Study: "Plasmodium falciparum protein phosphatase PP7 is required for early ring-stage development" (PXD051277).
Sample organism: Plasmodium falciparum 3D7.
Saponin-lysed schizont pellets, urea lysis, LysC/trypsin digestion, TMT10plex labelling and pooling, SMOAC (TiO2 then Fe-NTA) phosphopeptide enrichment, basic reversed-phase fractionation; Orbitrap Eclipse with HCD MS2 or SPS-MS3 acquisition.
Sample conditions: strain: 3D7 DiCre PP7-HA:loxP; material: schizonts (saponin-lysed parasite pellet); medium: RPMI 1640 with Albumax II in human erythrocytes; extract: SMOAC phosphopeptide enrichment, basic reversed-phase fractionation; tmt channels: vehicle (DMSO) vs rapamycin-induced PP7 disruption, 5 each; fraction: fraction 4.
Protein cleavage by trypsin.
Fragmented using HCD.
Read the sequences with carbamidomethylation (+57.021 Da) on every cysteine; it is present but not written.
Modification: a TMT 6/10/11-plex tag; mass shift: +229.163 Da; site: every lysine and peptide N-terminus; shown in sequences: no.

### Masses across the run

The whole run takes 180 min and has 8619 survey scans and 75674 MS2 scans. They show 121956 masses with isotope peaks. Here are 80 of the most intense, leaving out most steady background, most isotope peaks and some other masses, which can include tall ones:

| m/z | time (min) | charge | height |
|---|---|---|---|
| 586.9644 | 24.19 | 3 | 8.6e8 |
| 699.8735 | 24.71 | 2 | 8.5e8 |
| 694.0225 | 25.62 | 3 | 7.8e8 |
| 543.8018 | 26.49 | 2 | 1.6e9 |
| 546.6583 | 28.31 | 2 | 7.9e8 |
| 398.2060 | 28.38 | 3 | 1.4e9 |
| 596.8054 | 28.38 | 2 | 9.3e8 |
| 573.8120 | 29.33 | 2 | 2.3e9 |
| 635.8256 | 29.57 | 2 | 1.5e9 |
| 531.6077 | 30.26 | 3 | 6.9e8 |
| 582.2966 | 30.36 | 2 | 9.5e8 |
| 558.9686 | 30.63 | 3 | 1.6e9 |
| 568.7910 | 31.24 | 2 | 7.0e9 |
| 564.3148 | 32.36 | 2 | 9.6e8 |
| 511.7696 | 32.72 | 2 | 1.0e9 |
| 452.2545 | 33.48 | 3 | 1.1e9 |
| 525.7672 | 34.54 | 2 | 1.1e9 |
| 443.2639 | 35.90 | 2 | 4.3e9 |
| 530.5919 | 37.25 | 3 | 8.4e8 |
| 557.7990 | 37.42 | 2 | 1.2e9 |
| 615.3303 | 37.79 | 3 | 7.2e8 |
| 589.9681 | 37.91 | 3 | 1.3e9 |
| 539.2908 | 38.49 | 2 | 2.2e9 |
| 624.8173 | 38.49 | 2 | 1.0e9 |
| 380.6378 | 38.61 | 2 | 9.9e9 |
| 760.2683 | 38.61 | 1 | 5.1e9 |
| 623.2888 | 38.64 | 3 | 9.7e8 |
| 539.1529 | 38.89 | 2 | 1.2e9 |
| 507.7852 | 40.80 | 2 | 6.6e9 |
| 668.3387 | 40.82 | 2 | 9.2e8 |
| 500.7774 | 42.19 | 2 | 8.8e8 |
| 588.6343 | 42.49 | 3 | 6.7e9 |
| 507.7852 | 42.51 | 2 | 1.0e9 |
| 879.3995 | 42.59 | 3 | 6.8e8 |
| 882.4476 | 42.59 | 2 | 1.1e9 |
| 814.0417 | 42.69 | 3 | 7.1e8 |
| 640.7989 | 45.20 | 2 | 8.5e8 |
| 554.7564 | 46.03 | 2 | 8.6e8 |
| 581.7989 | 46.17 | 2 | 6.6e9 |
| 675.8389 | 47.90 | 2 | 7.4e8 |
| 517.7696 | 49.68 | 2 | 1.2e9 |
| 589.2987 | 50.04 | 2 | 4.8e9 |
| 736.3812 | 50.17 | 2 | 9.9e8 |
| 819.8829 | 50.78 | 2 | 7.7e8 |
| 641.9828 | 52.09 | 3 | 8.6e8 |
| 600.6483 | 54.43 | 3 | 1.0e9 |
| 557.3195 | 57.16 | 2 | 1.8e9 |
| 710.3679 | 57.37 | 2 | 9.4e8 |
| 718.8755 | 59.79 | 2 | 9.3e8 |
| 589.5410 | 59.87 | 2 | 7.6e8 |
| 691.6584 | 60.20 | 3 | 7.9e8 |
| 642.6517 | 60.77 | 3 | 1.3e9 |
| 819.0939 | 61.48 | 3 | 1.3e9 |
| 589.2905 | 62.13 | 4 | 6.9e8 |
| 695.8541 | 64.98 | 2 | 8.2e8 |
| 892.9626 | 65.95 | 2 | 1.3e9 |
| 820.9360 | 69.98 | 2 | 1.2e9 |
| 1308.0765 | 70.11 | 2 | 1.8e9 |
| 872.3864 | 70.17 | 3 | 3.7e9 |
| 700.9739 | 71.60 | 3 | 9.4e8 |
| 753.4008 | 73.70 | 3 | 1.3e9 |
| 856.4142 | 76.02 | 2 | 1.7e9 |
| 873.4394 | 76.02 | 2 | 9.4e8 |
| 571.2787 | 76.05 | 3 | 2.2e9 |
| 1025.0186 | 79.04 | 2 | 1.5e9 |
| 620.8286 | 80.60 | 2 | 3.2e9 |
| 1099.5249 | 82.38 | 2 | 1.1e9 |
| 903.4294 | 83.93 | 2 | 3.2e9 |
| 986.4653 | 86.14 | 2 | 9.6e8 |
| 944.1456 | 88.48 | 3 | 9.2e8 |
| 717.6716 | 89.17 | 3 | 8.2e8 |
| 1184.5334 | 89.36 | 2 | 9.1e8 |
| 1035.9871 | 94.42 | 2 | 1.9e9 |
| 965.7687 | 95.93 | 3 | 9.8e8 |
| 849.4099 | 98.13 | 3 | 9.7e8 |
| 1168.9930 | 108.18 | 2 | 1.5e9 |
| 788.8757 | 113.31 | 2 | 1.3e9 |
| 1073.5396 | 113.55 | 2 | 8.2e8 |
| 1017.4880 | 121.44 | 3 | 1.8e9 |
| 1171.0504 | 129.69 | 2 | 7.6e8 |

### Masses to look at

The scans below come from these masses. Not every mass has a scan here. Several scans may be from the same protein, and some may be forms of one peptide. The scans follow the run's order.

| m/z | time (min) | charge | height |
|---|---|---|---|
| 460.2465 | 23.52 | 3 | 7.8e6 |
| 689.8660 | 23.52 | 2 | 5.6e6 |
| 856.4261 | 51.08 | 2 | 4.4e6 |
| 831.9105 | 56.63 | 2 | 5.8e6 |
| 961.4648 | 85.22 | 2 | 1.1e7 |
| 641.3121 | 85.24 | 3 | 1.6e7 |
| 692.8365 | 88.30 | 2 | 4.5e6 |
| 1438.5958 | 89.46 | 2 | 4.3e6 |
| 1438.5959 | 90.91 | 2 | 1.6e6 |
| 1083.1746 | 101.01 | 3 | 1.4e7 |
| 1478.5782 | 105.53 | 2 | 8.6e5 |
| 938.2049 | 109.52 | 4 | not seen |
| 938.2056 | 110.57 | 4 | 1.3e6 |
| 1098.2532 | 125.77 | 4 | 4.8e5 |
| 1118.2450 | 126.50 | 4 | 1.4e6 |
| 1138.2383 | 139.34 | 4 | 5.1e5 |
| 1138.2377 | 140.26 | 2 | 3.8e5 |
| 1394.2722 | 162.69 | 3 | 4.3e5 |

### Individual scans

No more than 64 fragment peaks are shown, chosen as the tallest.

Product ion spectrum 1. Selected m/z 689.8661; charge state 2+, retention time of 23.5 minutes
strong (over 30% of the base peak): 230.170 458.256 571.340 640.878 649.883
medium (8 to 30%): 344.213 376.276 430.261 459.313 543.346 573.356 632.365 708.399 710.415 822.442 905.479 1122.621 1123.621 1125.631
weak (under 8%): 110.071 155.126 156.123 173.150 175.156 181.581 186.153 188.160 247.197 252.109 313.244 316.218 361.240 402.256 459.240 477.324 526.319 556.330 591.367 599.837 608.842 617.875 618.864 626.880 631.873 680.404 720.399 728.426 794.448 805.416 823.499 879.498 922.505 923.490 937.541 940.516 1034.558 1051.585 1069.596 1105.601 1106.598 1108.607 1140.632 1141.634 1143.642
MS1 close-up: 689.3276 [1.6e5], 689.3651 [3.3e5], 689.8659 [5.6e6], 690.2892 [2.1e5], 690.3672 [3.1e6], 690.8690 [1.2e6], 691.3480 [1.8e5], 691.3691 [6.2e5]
Suggested sequence: NNIHNT[+79.9663]K (almost certain)
Protein: Uncharacterized protein (PF3D7_0308300, O77324)
Assignments:
110.071: imm H
230.170: whole tag
252.109: internal-HN
316.218: a1
344.213: b1
376.276: y1
430.261: a2
458.256: b2
459.313: y2-H3PO4
543.346: a3
571.340: b3
573.356: y3-H3PO4
640.878: p-H3PO4++
680.404: a4
708.399: b4
710.415: y4-H3PO4
794.448: a5
805.416: b5-NH3
822.442: b5
823.499: y5-H3PO4
905.479: b6-H3PO4
937.541: y6-H3PO4

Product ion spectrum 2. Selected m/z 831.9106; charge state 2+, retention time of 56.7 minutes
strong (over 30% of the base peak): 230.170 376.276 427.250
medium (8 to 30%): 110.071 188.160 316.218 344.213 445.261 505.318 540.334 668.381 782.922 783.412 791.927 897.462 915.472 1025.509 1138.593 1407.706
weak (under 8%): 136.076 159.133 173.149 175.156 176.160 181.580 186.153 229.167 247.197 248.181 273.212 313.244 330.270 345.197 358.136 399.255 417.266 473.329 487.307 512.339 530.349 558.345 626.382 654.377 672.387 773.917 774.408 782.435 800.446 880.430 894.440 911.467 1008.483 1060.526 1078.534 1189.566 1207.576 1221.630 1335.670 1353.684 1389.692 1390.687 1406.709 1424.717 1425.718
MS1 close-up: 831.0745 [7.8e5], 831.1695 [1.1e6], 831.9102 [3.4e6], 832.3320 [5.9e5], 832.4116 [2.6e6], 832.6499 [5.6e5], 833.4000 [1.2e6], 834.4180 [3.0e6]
Suggested sequence: NT[+79.9663]LNQDYEK (almost certain)
Protein: Uncharacterized protein (PF3D7_0308300, O77324)
Assignments:
136.076: imm Y
230.170: whole tag
316.218: a1
344.213: b1
358.136: internal-NQD
376.276: y1
427.250: b2-H3PO4
487.307: y2-H2O
505.318: y2
540.334: b3-H3PO4
654.377: b4-H3PO4
668.381: y3
782.435: b5-H3PO4
782.922: p-H3PO4++
783.412: y4
894.440: y5-NH3
897.462: b6-H3PO4
911.467: y5
1008.483: y6-NH3
1025.509: y6
1060.526: b7-H3PO4
1138.593: y7
1189.566: b8-H3PO4
1221.630: y8-H3PO4

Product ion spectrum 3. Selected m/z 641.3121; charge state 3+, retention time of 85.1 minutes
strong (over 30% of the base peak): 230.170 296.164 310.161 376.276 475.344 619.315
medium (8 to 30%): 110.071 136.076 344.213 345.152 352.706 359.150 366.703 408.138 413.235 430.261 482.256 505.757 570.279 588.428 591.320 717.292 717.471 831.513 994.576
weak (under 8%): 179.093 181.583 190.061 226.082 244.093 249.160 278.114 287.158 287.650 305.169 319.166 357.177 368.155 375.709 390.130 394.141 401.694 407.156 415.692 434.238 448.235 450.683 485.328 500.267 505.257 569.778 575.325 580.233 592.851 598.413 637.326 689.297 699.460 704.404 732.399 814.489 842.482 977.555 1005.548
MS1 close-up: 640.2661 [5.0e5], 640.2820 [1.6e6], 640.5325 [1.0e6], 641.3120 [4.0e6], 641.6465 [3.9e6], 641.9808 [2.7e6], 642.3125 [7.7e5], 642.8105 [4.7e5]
Suggested sequence: NS[+79.9663]S[+79.9663]HLYNEIVK (highly likely) or NS[+79.9663]SHLY[+79.9663]NEIVK (less likely)
Positional isomers that this scan does not fully resolve.
Protein: Uncharacterized protein (PF3D7_0308300, O77324)
Assignments (best match):
110.071: imm H
136.076: imm Y
230.170: whole tag
344.213: b1
357.177: internal-NEI
359.150: b4-H3PO4++
376.276: y1
407.156: internal-YNE
408.138: b4++
413.235: b2-H3PO4
415.692: b5-H3PO4++
475.344: y2
580.233: b3-H3PO4
588.428: y3
699.460: y4-H2O
717.292: b4-H3PO4
717.471: y4
814.489: y5-NH3
831.513: y5
977.555: y6-NH3
994.576: y6

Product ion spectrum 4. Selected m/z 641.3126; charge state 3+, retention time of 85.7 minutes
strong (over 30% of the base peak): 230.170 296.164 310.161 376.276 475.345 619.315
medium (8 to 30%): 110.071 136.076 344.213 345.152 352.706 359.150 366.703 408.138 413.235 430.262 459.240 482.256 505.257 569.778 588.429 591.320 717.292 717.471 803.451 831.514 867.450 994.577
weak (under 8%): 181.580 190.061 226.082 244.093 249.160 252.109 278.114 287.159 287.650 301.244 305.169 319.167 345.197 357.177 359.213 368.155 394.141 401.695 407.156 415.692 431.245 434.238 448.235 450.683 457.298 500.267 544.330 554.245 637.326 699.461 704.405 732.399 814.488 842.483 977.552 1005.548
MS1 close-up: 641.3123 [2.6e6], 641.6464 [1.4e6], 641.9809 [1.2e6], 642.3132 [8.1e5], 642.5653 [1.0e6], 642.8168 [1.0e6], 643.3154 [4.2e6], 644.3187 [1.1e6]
The same precursor as scan 3. Shared peaks include scan 3's b1, b4++, y1, y2, y3, y4, y5 and y6.
Suggested sequence: NS[+79.9663]S[+79.9663]HLYNEIVK (highly likely)
Protein: Uncharacterized protein (PF3D7_0308300, O77324)
Assignments:
110.071: imm H
136.076: imm Y
230.170: whole tag
344.213: b1
357.177: internal-NEI
359.150: b4-H3PO4++
376.276: y1
407.156: internal-YNE
408.138: b4++
413.235: b2-H3PO4
415.692: b5-H3PO4++
475.345: y2
554.245: b7-H3PO4++
588.429: y3
699.461: y4-H2O
717.292: b4-H3PO4
717.471: y4
814.488: y5-NH3
831.514: y5
977.552: y6-NH3
994.577: y6

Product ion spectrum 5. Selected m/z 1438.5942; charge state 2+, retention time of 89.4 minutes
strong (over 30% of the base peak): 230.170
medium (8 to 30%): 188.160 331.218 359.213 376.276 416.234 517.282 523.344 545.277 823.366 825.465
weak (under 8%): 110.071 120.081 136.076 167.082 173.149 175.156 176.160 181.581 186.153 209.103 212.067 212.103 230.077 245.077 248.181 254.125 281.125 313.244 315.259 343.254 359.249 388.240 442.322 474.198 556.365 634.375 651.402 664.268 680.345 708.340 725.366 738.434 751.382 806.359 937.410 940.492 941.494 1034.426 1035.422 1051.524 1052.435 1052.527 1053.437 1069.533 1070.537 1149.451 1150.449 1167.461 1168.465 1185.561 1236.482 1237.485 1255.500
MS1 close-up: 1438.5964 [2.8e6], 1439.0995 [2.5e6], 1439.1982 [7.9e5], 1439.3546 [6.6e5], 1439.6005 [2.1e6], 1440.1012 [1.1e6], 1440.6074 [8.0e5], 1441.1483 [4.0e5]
Suggested sequence: EGEYDNDDS[+79.9663]PNFDEDSSQFK (almost certain)
Protein: Uncharacterized protein (PF3D7_0308300, O77324)
Assignments:
120.081: imm F
136.076: imm Y
212.103: internal-PN
230.077: internal-DN
230.170: whole tag
245.077: internal-DE
331.218: a1
359.213: b1
359.249: y1-NH3
376.276: y1
388.240: a2
416.234: b2
474.198: internal-PNFD
517.282: a3
523.344: y2
545.277: b3
634.375: y3-NH3
651.402: y3
680.345: a4
708.340: b4
738.434: y4
823.366: b5
825.465: y5
937.410: b6
940.492: y6
941.494: y6 M+1
1034.426: b7-H2O
1051.524: y7-H2O
1052.435: b7
1052.527: y7-H2O M+1
1053.437: b7 M+1
1069.533: y7
1070.537: y7 M+1
1149.451: b8-H2O
1150.449: b8-H2O M+1
1167.461: b8
1168.465: b8 M+1
1236.482: b9-H3PO4

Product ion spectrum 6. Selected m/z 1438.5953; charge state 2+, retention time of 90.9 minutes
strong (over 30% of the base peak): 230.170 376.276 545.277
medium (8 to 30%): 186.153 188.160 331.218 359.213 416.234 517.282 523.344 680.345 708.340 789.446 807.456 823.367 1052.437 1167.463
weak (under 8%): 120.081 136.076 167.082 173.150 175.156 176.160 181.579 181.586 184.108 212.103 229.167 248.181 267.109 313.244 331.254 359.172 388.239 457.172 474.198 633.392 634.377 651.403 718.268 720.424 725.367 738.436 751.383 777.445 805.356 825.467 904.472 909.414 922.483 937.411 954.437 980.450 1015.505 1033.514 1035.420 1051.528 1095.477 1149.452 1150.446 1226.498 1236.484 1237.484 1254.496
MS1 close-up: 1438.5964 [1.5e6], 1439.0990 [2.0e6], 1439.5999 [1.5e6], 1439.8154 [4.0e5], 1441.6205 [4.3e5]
The same precursor as scan 5. A modification may sit on another residue here, which would move the fragments between the two sites. Shared peaks include that scan's b5, b6, b7, b8, y1, y2, y3 and y4.
Suggested sequence: EGEYDNDDSPNFDEDS[+79.9663]SQFK (more likely than not) or EGEYDNDDSPNFDEDSS[+79.9663]QFK (less likely) or EGEYDNDDS[+79.9663]PNFDEDSSQFK (less likely)
Positional isomers that this scan does not fully resolve.
Protein: Uncharacterized protein (PF3D7_0308300, O77324)
Assignments (best match):
120.081: imm F
136.076: imm Y
184.108: internal-PN-CO
212.103: internal-PN
230.170: whole tag
331.218: a1
359.172: internal-PNF
359.213: b1
376.276: y1
388.239: a2
416.234: b2
474.198: internal-PNFD
517.282: a3
523.344: y2
545.277: b3
633.392: y3-H2O
634.377: y3-NH3
651.403: y3
680.345: a4
708.340: b4
718.268: internal-PNFDED
720.424: y4-H2O
738.436: y4
805.356: b5-H2O
807.456: y5-H3PO4
823.367: b5
909.414: a6
922.483: y6-H3PO4
937.411: b6
1035.420: b7-NH3
1051.528: y7-H3PO4
1052.437: b7
1149.452: b8-H2O
1150.446: b8-NH3
1167.463: b8
1226.498: a9
1236.484: b9-H2O
1237.484: b9-H2O M+1
1254.496: b9

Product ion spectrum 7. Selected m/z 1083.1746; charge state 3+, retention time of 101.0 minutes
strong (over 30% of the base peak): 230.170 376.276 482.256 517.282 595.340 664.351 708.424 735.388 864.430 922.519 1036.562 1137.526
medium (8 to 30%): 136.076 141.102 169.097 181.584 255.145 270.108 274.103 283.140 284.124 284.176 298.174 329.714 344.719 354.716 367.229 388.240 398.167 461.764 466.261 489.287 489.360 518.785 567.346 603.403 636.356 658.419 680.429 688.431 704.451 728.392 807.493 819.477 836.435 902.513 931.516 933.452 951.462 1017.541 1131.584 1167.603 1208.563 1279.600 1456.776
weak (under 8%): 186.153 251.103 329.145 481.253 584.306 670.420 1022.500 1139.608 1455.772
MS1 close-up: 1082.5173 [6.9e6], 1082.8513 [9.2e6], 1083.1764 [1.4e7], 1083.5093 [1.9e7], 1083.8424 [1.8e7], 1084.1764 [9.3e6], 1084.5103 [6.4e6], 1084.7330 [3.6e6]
Suggested sequence: HDIIVDNMVNS[+79.9663]VDYQNDM[+15.9949]DTNIK (about even) or HDIIVDNMVNSVDY[+79.9663]QNDM[+15.9949]DTNIK (less likely)
Positional isomers that this scan does not fully resolve.
Protein: Uncharacterized protein (PF3D7_0308300, O77324)
Assignments (best match):
136.076: imm Y
230.170: whole tag
298.174: b3++
329.145: internal-VDN
354.716: b4++
367.229: b1
376.276: y1
461.764: b6++
482.256: b2
489.360: y2
518.785: b7++
567.346: a3
584.306: b8++
595.340: b3
603.403: y3
680.429: a4
704.451: y4
708.424: b4
807.493: b5
819.477: y5
902.513: y6-CH4SO
922.519: b6
1017.541: y7-CH4SO
1036.562: b7
1131.584: y8-CH4SO
1139.608: a8
1167.603: b8

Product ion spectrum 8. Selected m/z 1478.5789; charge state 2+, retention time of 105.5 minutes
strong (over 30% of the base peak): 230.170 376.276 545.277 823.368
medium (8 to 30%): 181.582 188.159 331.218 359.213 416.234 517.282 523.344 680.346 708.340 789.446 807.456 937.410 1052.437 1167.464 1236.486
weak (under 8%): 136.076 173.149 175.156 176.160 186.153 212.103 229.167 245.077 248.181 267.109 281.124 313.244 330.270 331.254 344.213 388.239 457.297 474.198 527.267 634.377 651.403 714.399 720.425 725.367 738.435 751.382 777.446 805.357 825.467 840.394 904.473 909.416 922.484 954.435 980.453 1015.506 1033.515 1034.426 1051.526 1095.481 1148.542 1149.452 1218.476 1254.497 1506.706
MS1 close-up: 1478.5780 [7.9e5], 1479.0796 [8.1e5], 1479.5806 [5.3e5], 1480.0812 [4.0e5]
Relative to scan 5, the neutral mass is about 79.97 Da heavier. Shared peaks include that scan's b5, b6, b7, b8, y1, y2, y3 and y4.
Suggested sequence: EGEYDNDDS[+79.9663]PNFDEDS[+79.9663]SQFK (more likely than not) or EGEYDNDDS[+79.9663]PNFDEDSS[+79.9663]QFK (less likely)
Positional isomers that this scan does not fully resolve.
Protein: Uncharacterized protein (PF3D7_0308300, O77324)
Assignments (best match):
136.076: imm Y
212.103: internal-PN
230.170: whole tag
245.077: internal-DE
331.218: a1
359.213: b1
376.276: y1
388.239: a2
416.234: b2
474.198: internal-PNFD
517.282: a3
523.344: y2
527.267: b3-H2O
545.277: b3
634.377: y3-NH3
651.403: y3
680.346: a4
708.340: b4
720.425: y4-H2O
738.435: y4
805.357: b5-H2O
807.456: y5-H3PO4
823.368: b5
909.416: a6
922.484: y6-H3PO4
937.410: b6
1034.426: b7-H2O
1051.526: y7-H3PO4
1052.437: b7
1149.452: b8-H2O
1167.464: b8
1236.486: b9-H3PO4

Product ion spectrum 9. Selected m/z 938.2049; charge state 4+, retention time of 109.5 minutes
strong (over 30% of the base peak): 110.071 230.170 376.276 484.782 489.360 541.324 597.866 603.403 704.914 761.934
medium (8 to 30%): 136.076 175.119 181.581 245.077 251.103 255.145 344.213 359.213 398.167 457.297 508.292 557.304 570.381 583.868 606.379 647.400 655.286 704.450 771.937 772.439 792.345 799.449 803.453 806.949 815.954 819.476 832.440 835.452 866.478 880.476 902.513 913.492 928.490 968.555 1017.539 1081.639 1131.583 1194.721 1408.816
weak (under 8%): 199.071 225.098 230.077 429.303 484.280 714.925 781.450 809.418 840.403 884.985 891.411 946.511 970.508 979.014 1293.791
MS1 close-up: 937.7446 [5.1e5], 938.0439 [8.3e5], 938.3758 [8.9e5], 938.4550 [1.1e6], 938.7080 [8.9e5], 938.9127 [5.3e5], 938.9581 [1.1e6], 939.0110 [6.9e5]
Suggested sequence: EKHDIIVDNM[+15.9949]VNS[+79.9663]VDYQNDM[+15.9949]DTNIK (about even) or EKHDIIVDNM[+15.9949]VNSVDY[+79.9663]QNDM[+15.9949]DTNIK (about even)
Positional isomers that this scan does not fully resolve.
Protein: Uncharacterized protein (PF3D7_0308300, O77324)
Assignments (best match):
110.071: imm H
136.076: imm Y
230.077: internal-DN
230.170: whole tag
344.213: y4-NH3++
359.213: b1
376.276: y1
484.782: b4++
489.360: y2
508.292: b9+++
541.324: b5++
557.304: b10+++
597.866: b6++
603.403: y3
647.400: b7++
704.450: y4
704.914: b8++
761.934: b9++
819.476: y5
835.452: b10++
884.985: b11++
902.513: y6-CH4SO
968.555: b4
1017.539: y7-CH4SO
1081.639: b5
1131.583: y8-CH4SO
1194.721: b6
1293.791: b7
1408.816: b8

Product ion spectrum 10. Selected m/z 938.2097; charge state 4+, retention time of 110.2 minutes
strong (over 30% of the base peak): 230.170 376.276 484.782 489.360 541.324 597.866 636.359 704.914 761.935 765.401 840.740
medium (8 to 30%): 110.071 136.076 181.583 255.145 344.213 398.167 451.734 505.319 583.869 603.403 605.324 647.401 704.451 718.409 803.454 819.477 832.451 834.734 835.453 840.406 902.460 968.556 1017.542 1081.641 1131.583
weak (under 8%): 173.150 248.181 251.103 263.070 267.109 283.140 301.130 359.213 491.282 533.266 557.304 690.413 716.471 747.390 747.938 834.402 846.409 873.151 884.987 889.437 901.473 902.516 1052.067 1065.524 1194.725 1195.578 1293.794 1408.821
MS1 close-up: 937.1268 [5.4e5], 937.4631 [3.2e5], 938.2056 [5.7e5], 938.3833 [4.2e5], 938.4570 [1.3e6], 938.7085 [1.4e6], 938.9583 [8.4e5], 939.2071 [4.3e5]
Suggested sequence: EKHDIIVDNM[+15.9949]VNS[+79.9663]VDYQNDM[+15.9949]DTNIK (about even) or EKHDIIVDNM[+15.9949]VNSVDY[+79.9663]QNDM[+15.9949]DTNIK (about even)
Positional isomers that this scan does not fully resolve.
Protein: Uncharacterized protein (PF3D7_0308300, O77324)
Assignments (best match):
110.071: imm H
136.076: imm Y
230.170: whole tag
263.070: internal-DM[+15.9949]
344.213: y4-NH3++
359.213: b1
376.276: y1
484.782: b4++
489.360: y2
541.324: b5++
557.304: b10+++
597.866: b6++
603.403: y3
647.401: b7++
704.451: y4
704.914: b8++
716.471: b2
761.935: b9++
819.477: y5
835.453: b10++
884.987: b11++
902.516: y6-CH4SO
968.556: b4
1017.542: y7-CH4SO
1081.641: b5
1131.583: y8-CH4SO
1194.725: b6
1195.578: y8
1293.794: b7
1408.821: b8

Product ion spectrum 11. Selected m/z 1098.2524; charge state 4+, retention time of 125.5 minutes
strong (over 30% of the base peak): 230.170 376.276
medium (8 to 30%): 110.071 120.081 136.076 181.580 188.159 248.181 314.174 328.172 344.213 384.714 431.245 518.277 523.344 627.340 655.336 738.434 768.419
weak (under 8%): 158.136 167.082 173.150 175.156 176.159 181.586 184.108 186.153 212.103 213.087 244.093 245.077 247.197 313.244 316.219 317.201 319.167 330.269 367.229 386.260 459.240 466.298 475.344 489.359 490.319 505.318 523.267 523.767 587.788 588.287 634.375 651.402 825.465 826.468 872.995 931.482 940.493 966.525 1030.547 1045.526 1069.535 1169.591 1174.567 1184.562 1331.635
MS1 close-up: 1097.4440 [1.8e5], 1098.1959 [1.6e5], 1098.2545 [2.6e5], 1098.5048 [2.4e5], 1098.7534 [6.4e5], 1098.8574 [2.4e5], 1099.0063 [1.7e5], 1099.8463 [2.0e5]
Relative to scan 5, the neutral mass is about 1513.81 Da heavier. Shared peaks include that scan's y1, y2, y3, y4, y5, y6 and y7.
Suggested sequence: NSSHLYNEIVKEGEYDNDDS[+79.9663]PNFDEDSSQFK (highly likely) or NSSHLYNEIVKEGEY[+79.9663]DNDDSPNFDEDSSQFK (less likely)
Positional isomers that this scan does not fully resolve.
Protein: Uncharacterized protein (PF3D7_0308300, O77324)
Assignments (best match):
110.071: imm H
120.081: imm F
136.076: imm Y
184.108: internal-PN-CO
212.103: internal-PN
230.170: whole tag
244.093: internal-NE
245.077: internal-DE
316.219: a1
319.167: b4-H2O++
328.172: b4++
344.213: b1
376.276: y1
384.714: b5++
431.245: b2
518.277: b3
523.267: b7++
523.344: y2
523.767: b7++ M+1
587.788: b8++
588.287: b8++ M+1
627.340: a4
634.375: y3-NH3
651.402: y3
655.336: b4
738.434: y4
768.419: b5
825.465: y5
931.482: b6
940.493: y6
1045.526: b7
1069.535: y7
1174.567: b8
1184.562: y8
1331.635: y9

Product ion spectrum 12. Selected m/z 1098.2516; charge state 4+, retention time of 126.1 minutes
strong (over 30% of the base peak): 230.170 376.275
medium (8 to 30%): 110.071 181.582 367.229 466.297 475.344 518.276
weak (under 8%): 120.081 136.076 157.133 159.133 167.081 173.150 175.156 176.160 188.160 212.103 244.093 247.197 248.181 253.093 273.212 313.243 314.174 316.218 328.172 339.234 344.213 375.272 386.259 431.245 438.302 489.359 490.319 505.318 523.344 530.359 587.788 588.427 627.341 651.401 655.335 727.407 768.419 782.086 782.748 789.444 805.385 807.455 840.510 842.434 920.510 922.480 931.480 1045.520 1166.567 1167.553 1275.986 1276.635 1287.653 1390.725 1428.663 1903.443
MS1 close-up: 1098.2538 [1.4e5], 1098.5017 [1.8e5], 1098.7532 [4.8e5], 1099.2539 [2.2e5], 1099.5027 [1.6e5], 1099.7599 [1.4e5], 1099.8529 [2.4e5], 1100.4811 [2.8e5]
Suggested sequence: NSSHLYNEIVKEGEYDNDDSPNFDEDS[+79.9663]SQFK (about even) or NSSHLYNEIVKEGEYDNDDSPNFDEDSS[+79.9663]QFK (about even) or NSSHLYNEIVKEGEYDNDDS[+79.9663]PNFDEDSSQFK (less likely)
Positional isomers that this scan does not fully resolve.
Protein: Uncharacterized protein (PF3D7_0308300, O77324)
Assignments (best match):
110.071: imm H
120.081: imm F
136.076: imm Y
230.170: whole tag
316.218: a1
328.172: b4++
344.213: b1
376.275: y1
431.245: b2
518.276: b3
523.344: y2
587.788: b8++
627.341: a4
651.401: y3
655.335: b4
768.419: b5
807.455: y5-H3PO4
922.480: y6-H3PO4
931.480: b6
1045.520: b7
1287.653: b9

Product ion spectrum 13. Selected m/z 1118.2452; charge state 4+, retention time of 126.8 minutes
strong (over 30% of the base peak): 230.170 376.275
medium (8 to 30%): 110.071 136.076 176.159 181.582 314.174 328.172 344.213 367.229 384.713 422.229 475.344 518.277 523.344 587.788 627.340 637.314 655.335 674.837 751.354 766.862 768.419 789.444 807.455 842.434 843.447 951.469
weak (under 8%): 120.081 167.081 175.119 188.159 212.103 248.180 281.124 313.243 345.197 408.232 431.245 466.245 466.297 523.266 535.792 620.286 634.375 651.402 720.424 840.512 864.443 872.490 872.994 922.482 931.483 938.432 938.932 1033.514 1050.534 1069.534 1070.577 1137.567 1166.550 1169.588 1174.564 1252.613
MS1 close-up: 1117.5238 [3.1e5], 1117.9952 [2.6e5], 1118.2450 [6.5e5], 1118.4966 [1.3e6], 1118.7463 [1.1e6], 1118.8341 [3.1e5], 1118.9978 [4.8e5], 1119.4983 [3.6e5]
Against scan 11, the neutral mass is about 79.97 Da heavier. Shared peaks include scan 11's b5++, b6, b7++, b8, b8++, y1, y2 and y3.
Suggested sequence: NSSHLYNEIVKEGEYDNDDS[+79.9663]PNFDEDSS[+79.9663]QFK (more likely than not) or NSSHLYNEIVKEGEY[+79.9663]DNDDSPNFDEDSS[+79.9663]QFK (less likely) or NSSHLYNEIVKEGEYDNDDS[+79.9663]PNFDEDS[+79.9663]SQFK (less likely)
Positional isomers that this scan does not fully resolve.
Protein: Uncharacterized protein (PF3D7_0308300, O77324)
Assignments (best match):
110.071: imm H
120.081: imm F
136.076: imm Y
212.103: internal-PN
230.170: whole tag
328.172: b4++
344.213: b1
376.275: y1
384.713: b5++
431.245: b2
466.245: b6++
518.277: b3
523.266: b7++
523.344: y2
587.788: b8++
627.340: a4
634.375: y3-NH3
651.402: y3
655.335: b4
720.424: y4-H3PO4
768.419: b5
807.455: y5-H3PO4
872.490: b11++
872.994: b11++ M+1
922.482: y6-H3PO4
931.483: b6
1166.550: y8-H3PO4
1174.564: b8

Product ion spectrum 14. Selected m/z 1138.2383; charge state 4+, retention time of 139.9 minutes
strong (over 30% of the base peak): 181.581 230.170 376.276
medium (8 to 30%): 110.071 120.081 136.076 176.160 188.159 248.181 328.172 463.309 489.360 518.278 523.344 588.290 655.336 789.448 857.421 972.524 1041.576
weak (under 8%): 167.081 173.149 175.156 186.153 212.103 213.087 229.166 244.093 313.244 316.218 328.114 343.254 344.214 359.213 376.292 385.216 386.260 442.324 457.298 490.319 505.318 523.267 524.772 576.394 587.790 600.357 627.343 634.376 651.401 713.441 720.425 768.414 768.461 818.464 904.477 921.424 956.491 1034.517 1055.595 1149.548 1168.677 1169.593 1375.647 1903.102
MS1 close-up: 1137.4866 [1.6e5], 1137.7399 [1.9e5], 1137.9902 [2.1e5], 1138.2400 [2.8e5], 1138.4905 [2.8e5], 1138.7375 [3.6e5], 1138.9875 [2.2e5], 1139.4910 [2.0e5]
Relative to scan 11, the neutral mass is about 159.94 Da heavier. The peaks in common include that scan's b4, b4++, b5, b7++, b8++, y1, y2 and y3.
Suggested sequence: NSSHLYNEIVKEGEYDNDDS[+79.9663]PNFDEDS[+79.9663]S[+79.9663]QFK (more likely than not) or NSSHLYNEIVKEGEY[+79.9663]DNDDS[+79.9663]PNFDEDSS[+79.9663]QFK (less likely)
Positional isomers that this scan does not fully resolve.
Protein: Uncharacterized protein (PF3D7_0308300, O77324), if the peptide is right
Assignments (best match):
110.071: imm H
120.081: imm F
136.076: imm Y
230.170: whole tag
316.218: a1
328.172: b4++
344.214: b1
376.276: y1
518.278: b3
523.267: b7++
523.344: y2
587.790: b8++
627.343: a4
634.376: y3-NH3
651.401: y3
655.336: b4
720.425: y4-H3PO4
768.414: b5
1375.647: b20-H3PO4++

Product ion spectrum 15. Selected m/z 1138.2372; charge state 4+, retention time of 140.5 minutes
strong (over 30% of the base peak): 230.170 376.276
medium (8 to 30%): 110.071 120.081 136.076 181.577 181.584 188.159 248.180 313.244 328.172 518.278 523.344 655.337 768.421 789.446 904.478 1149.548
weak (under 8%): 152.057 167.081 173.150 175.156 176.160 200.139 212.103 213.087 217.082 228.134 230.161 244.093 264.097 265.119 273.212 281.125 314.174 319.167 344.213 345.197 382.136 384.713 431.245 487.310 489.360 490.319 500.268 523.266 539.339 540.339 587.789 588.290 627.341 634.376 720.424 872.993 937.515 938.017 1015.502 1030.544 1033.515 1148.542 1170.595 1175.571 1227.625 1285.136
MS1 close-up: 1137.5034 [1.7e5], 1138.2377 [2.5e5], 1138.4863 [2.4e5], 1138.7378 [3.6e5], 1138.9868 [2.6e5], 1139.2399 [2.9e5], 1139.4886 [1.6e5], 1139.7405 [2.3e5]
Suggested sequence: NSSHLYNEIVKEGEYDNDDS[+79.9663]PNFDEDS[+79.9663]S[+79.9663]QFK (about even) or NSSHLYNEIVKEGEY[+79.9663]DNDDS[+79.9663]PNFDEDSS[+79.9663]QFK (less likely) or NSSHLYNEIVKEGEY[+79.9663]DNDDS[+79.9663]PNFDEDS[+79.9663]SQFK (less likely) or NSSHLYNEIVKEGEY[+79.9663]DNDDSPNFDEDS[+79.9663]S[+79.9663]QFK (less likely)
Positional isomers that this scan does not fully resolve.
Protein: Uncharacterized protein (PF3D7_0308300, O77324)
Assignments (best match):
110.071: imm H
120.081: imm F
136.076: imm Y
230.170: whole tag
319.167: b4-H2O++
328.172: b4++
344.213: b1
376.276: y1
384.713: b5++
431.245: b2
500.268: b3-H2O
518.278: b3
523.266: b7++
523.344: y2
587.789: b8++
627.341: a4
634.376: y3-NH3
655.337: b4
720.424: y4-H3PO4
768.421: b5

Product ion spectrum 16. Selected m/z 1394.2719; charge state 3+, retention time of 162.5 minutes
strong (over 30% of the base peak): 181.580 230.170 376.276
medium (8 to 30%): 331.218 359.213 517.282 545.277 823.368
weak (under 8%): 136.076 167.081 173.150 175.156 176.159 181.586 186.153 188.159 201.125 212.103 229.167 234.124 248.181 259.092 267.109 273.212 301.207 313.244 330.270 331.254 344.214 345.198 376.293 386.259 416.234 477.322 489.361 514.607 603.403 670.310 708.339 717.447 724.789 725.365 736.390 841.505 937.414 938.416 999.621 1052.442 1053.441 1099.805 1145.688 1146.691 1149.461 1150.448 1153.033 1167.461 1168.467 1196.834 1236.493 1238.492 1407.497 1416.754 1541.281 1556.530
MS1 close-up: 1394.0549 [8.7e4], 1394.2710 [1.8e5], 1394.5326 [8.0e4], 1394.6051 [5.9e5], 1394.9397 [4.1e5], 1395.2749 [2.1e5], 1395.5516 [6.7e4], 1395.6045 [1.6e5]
Suggested sequence: EGEYDNDDS[+79.9663]PNFDEDS[+79.9663]SQFKFS[+79.9663]VLNNIK (about even) or EGEYDNDDS[+79.9663]PNFDEDSS[+79.9663]QFKFS[+79.9663]VLNNIK (about even)
Positional isomers that this scan does not fully resolve.
Protein: Uncharacterized protein (PF3D7_0308300, O77324)
Assignments (best match):
136.076: imm Y
230.170: whole tag
331.218: a1
359.213: b1
376.276: y1
416.234: b2
489.361: y2
517.282: a3
545.277: b3
603.403: y3
708.339: b4
717.447: y4
823.368: b5
937.414: b6
938.416: b6 M+1
1052.442: b7
1145.688: y8-H3PO4
1146.691: y8-H3PO4 M+1
1149.461: b8-H2O
1150.448: b8-NH3
1167.461: b8
1236.493: b9-H3PO4

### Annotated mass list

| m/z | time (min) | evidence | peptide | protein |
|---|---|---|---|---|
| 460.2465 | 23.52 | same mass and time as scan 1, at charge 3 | NNIHNT[+79.9663]K | Uncharacterized protein (O77324) |
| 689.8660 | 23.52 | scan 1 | NNIHNT[+79.9663]K | Uncharacterized protein (O77324) |
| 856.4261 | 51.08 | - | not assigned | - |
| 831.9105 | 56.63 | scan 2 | NT[+79.9663]LNQDYEK | Uncharacterized protein (O77324) |
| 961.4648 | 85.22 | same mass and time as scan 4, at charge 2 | NS[+79.9663]S[+79.9663]HLYNEIVK | Uncharacterized protein (O77324) |
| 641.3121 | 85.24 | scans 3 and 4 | NS[+79.9663]S[+79.9663]HLYNEIVK | Uncharacterized protein (O77324) |
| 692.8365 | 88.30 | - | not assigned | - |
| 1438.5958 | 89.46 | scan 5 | EGEYDNDDS[+79.9663]PNFDEDSSQFK | Uncharacterized protein (O77324) |
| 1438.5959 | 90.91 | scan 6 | EGEYDNDDSPNFDEDS[+79.9663]SQFK (site uncertain) | Uncharacterized protein (O77324) |
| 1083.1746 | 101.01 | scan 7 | HDIIVDNMVNS[+79.9663]VDYQNDM[+15.9949]DTNIK (site uncertain) | Uncharacterized protein (O77324) |
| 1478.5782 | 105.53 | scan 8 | EGEYDNDDS[+79.9663]PNFDEDS[+79.9663]SQFK (site uncertain) | Uncharacterized protein (O77324) |
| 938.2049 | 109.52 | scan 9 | EKHDIIVDNM[+15.9949]VNS[+79.9663]VDYQNDM[+15.9949]DTNIK (site uncertain) | Uncharacterized protein (O77324) |
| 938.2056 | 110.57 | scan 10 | EKHDIIVDNM[+15.9949]VNS[+79.9663]VDYQNDM[+15.9949]DTNIK (site uncertain) | Uncharacterized protein (O77324) |
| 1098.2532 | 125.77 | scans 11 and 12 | NSSHLYNEIVKEGEYDNDDS[+79.9663]PNFDEDSSQFK (site uncertain) | Uncharacterized protein (O77324) |
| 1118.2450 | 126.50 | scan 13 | NSSHLYNEIVKEGEYDNDDS[+79.9663]PNFDEDSS[+79.9663]QFK (site uncertain) | Uncharacterized protein (O77324) |
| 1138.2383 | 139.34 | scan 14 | NSSHLYNEIVKEGEYDNDDS[+79.9663]PNFDEDS[+79.9663]S[+79.9663]QFK (uncertain) | Uncharacterized protein (O77324), if the peptide is right |
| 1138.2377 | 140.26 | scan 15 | NSSHLYNEIVKEGEYDNDDS[+79.9663]PNFDEDS[+79.9663]S[+79.9663]QFK (site uncertain) | Uncharacterized protein (O77324) |
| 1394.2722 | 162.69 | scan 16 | EGEYDNDDS[+79.9663]PNFDEDS[+79.9663]SQFKFS[+79.9663]VLNNIK (site uncertain) | Uncharacterized protein (O77324) |

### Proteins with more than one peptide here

- Scans 1, 2, 3, 4, 5, 6, 7, 8, 9, 10, 11, 12, 13, 15 and 16: 8 peptides of Uncharacterized protein (PF3D7_0308300, O77324). These scans cover residues 190-235, 247-255 and 261-285 of its 337 residues. Scan 14 may belong here too.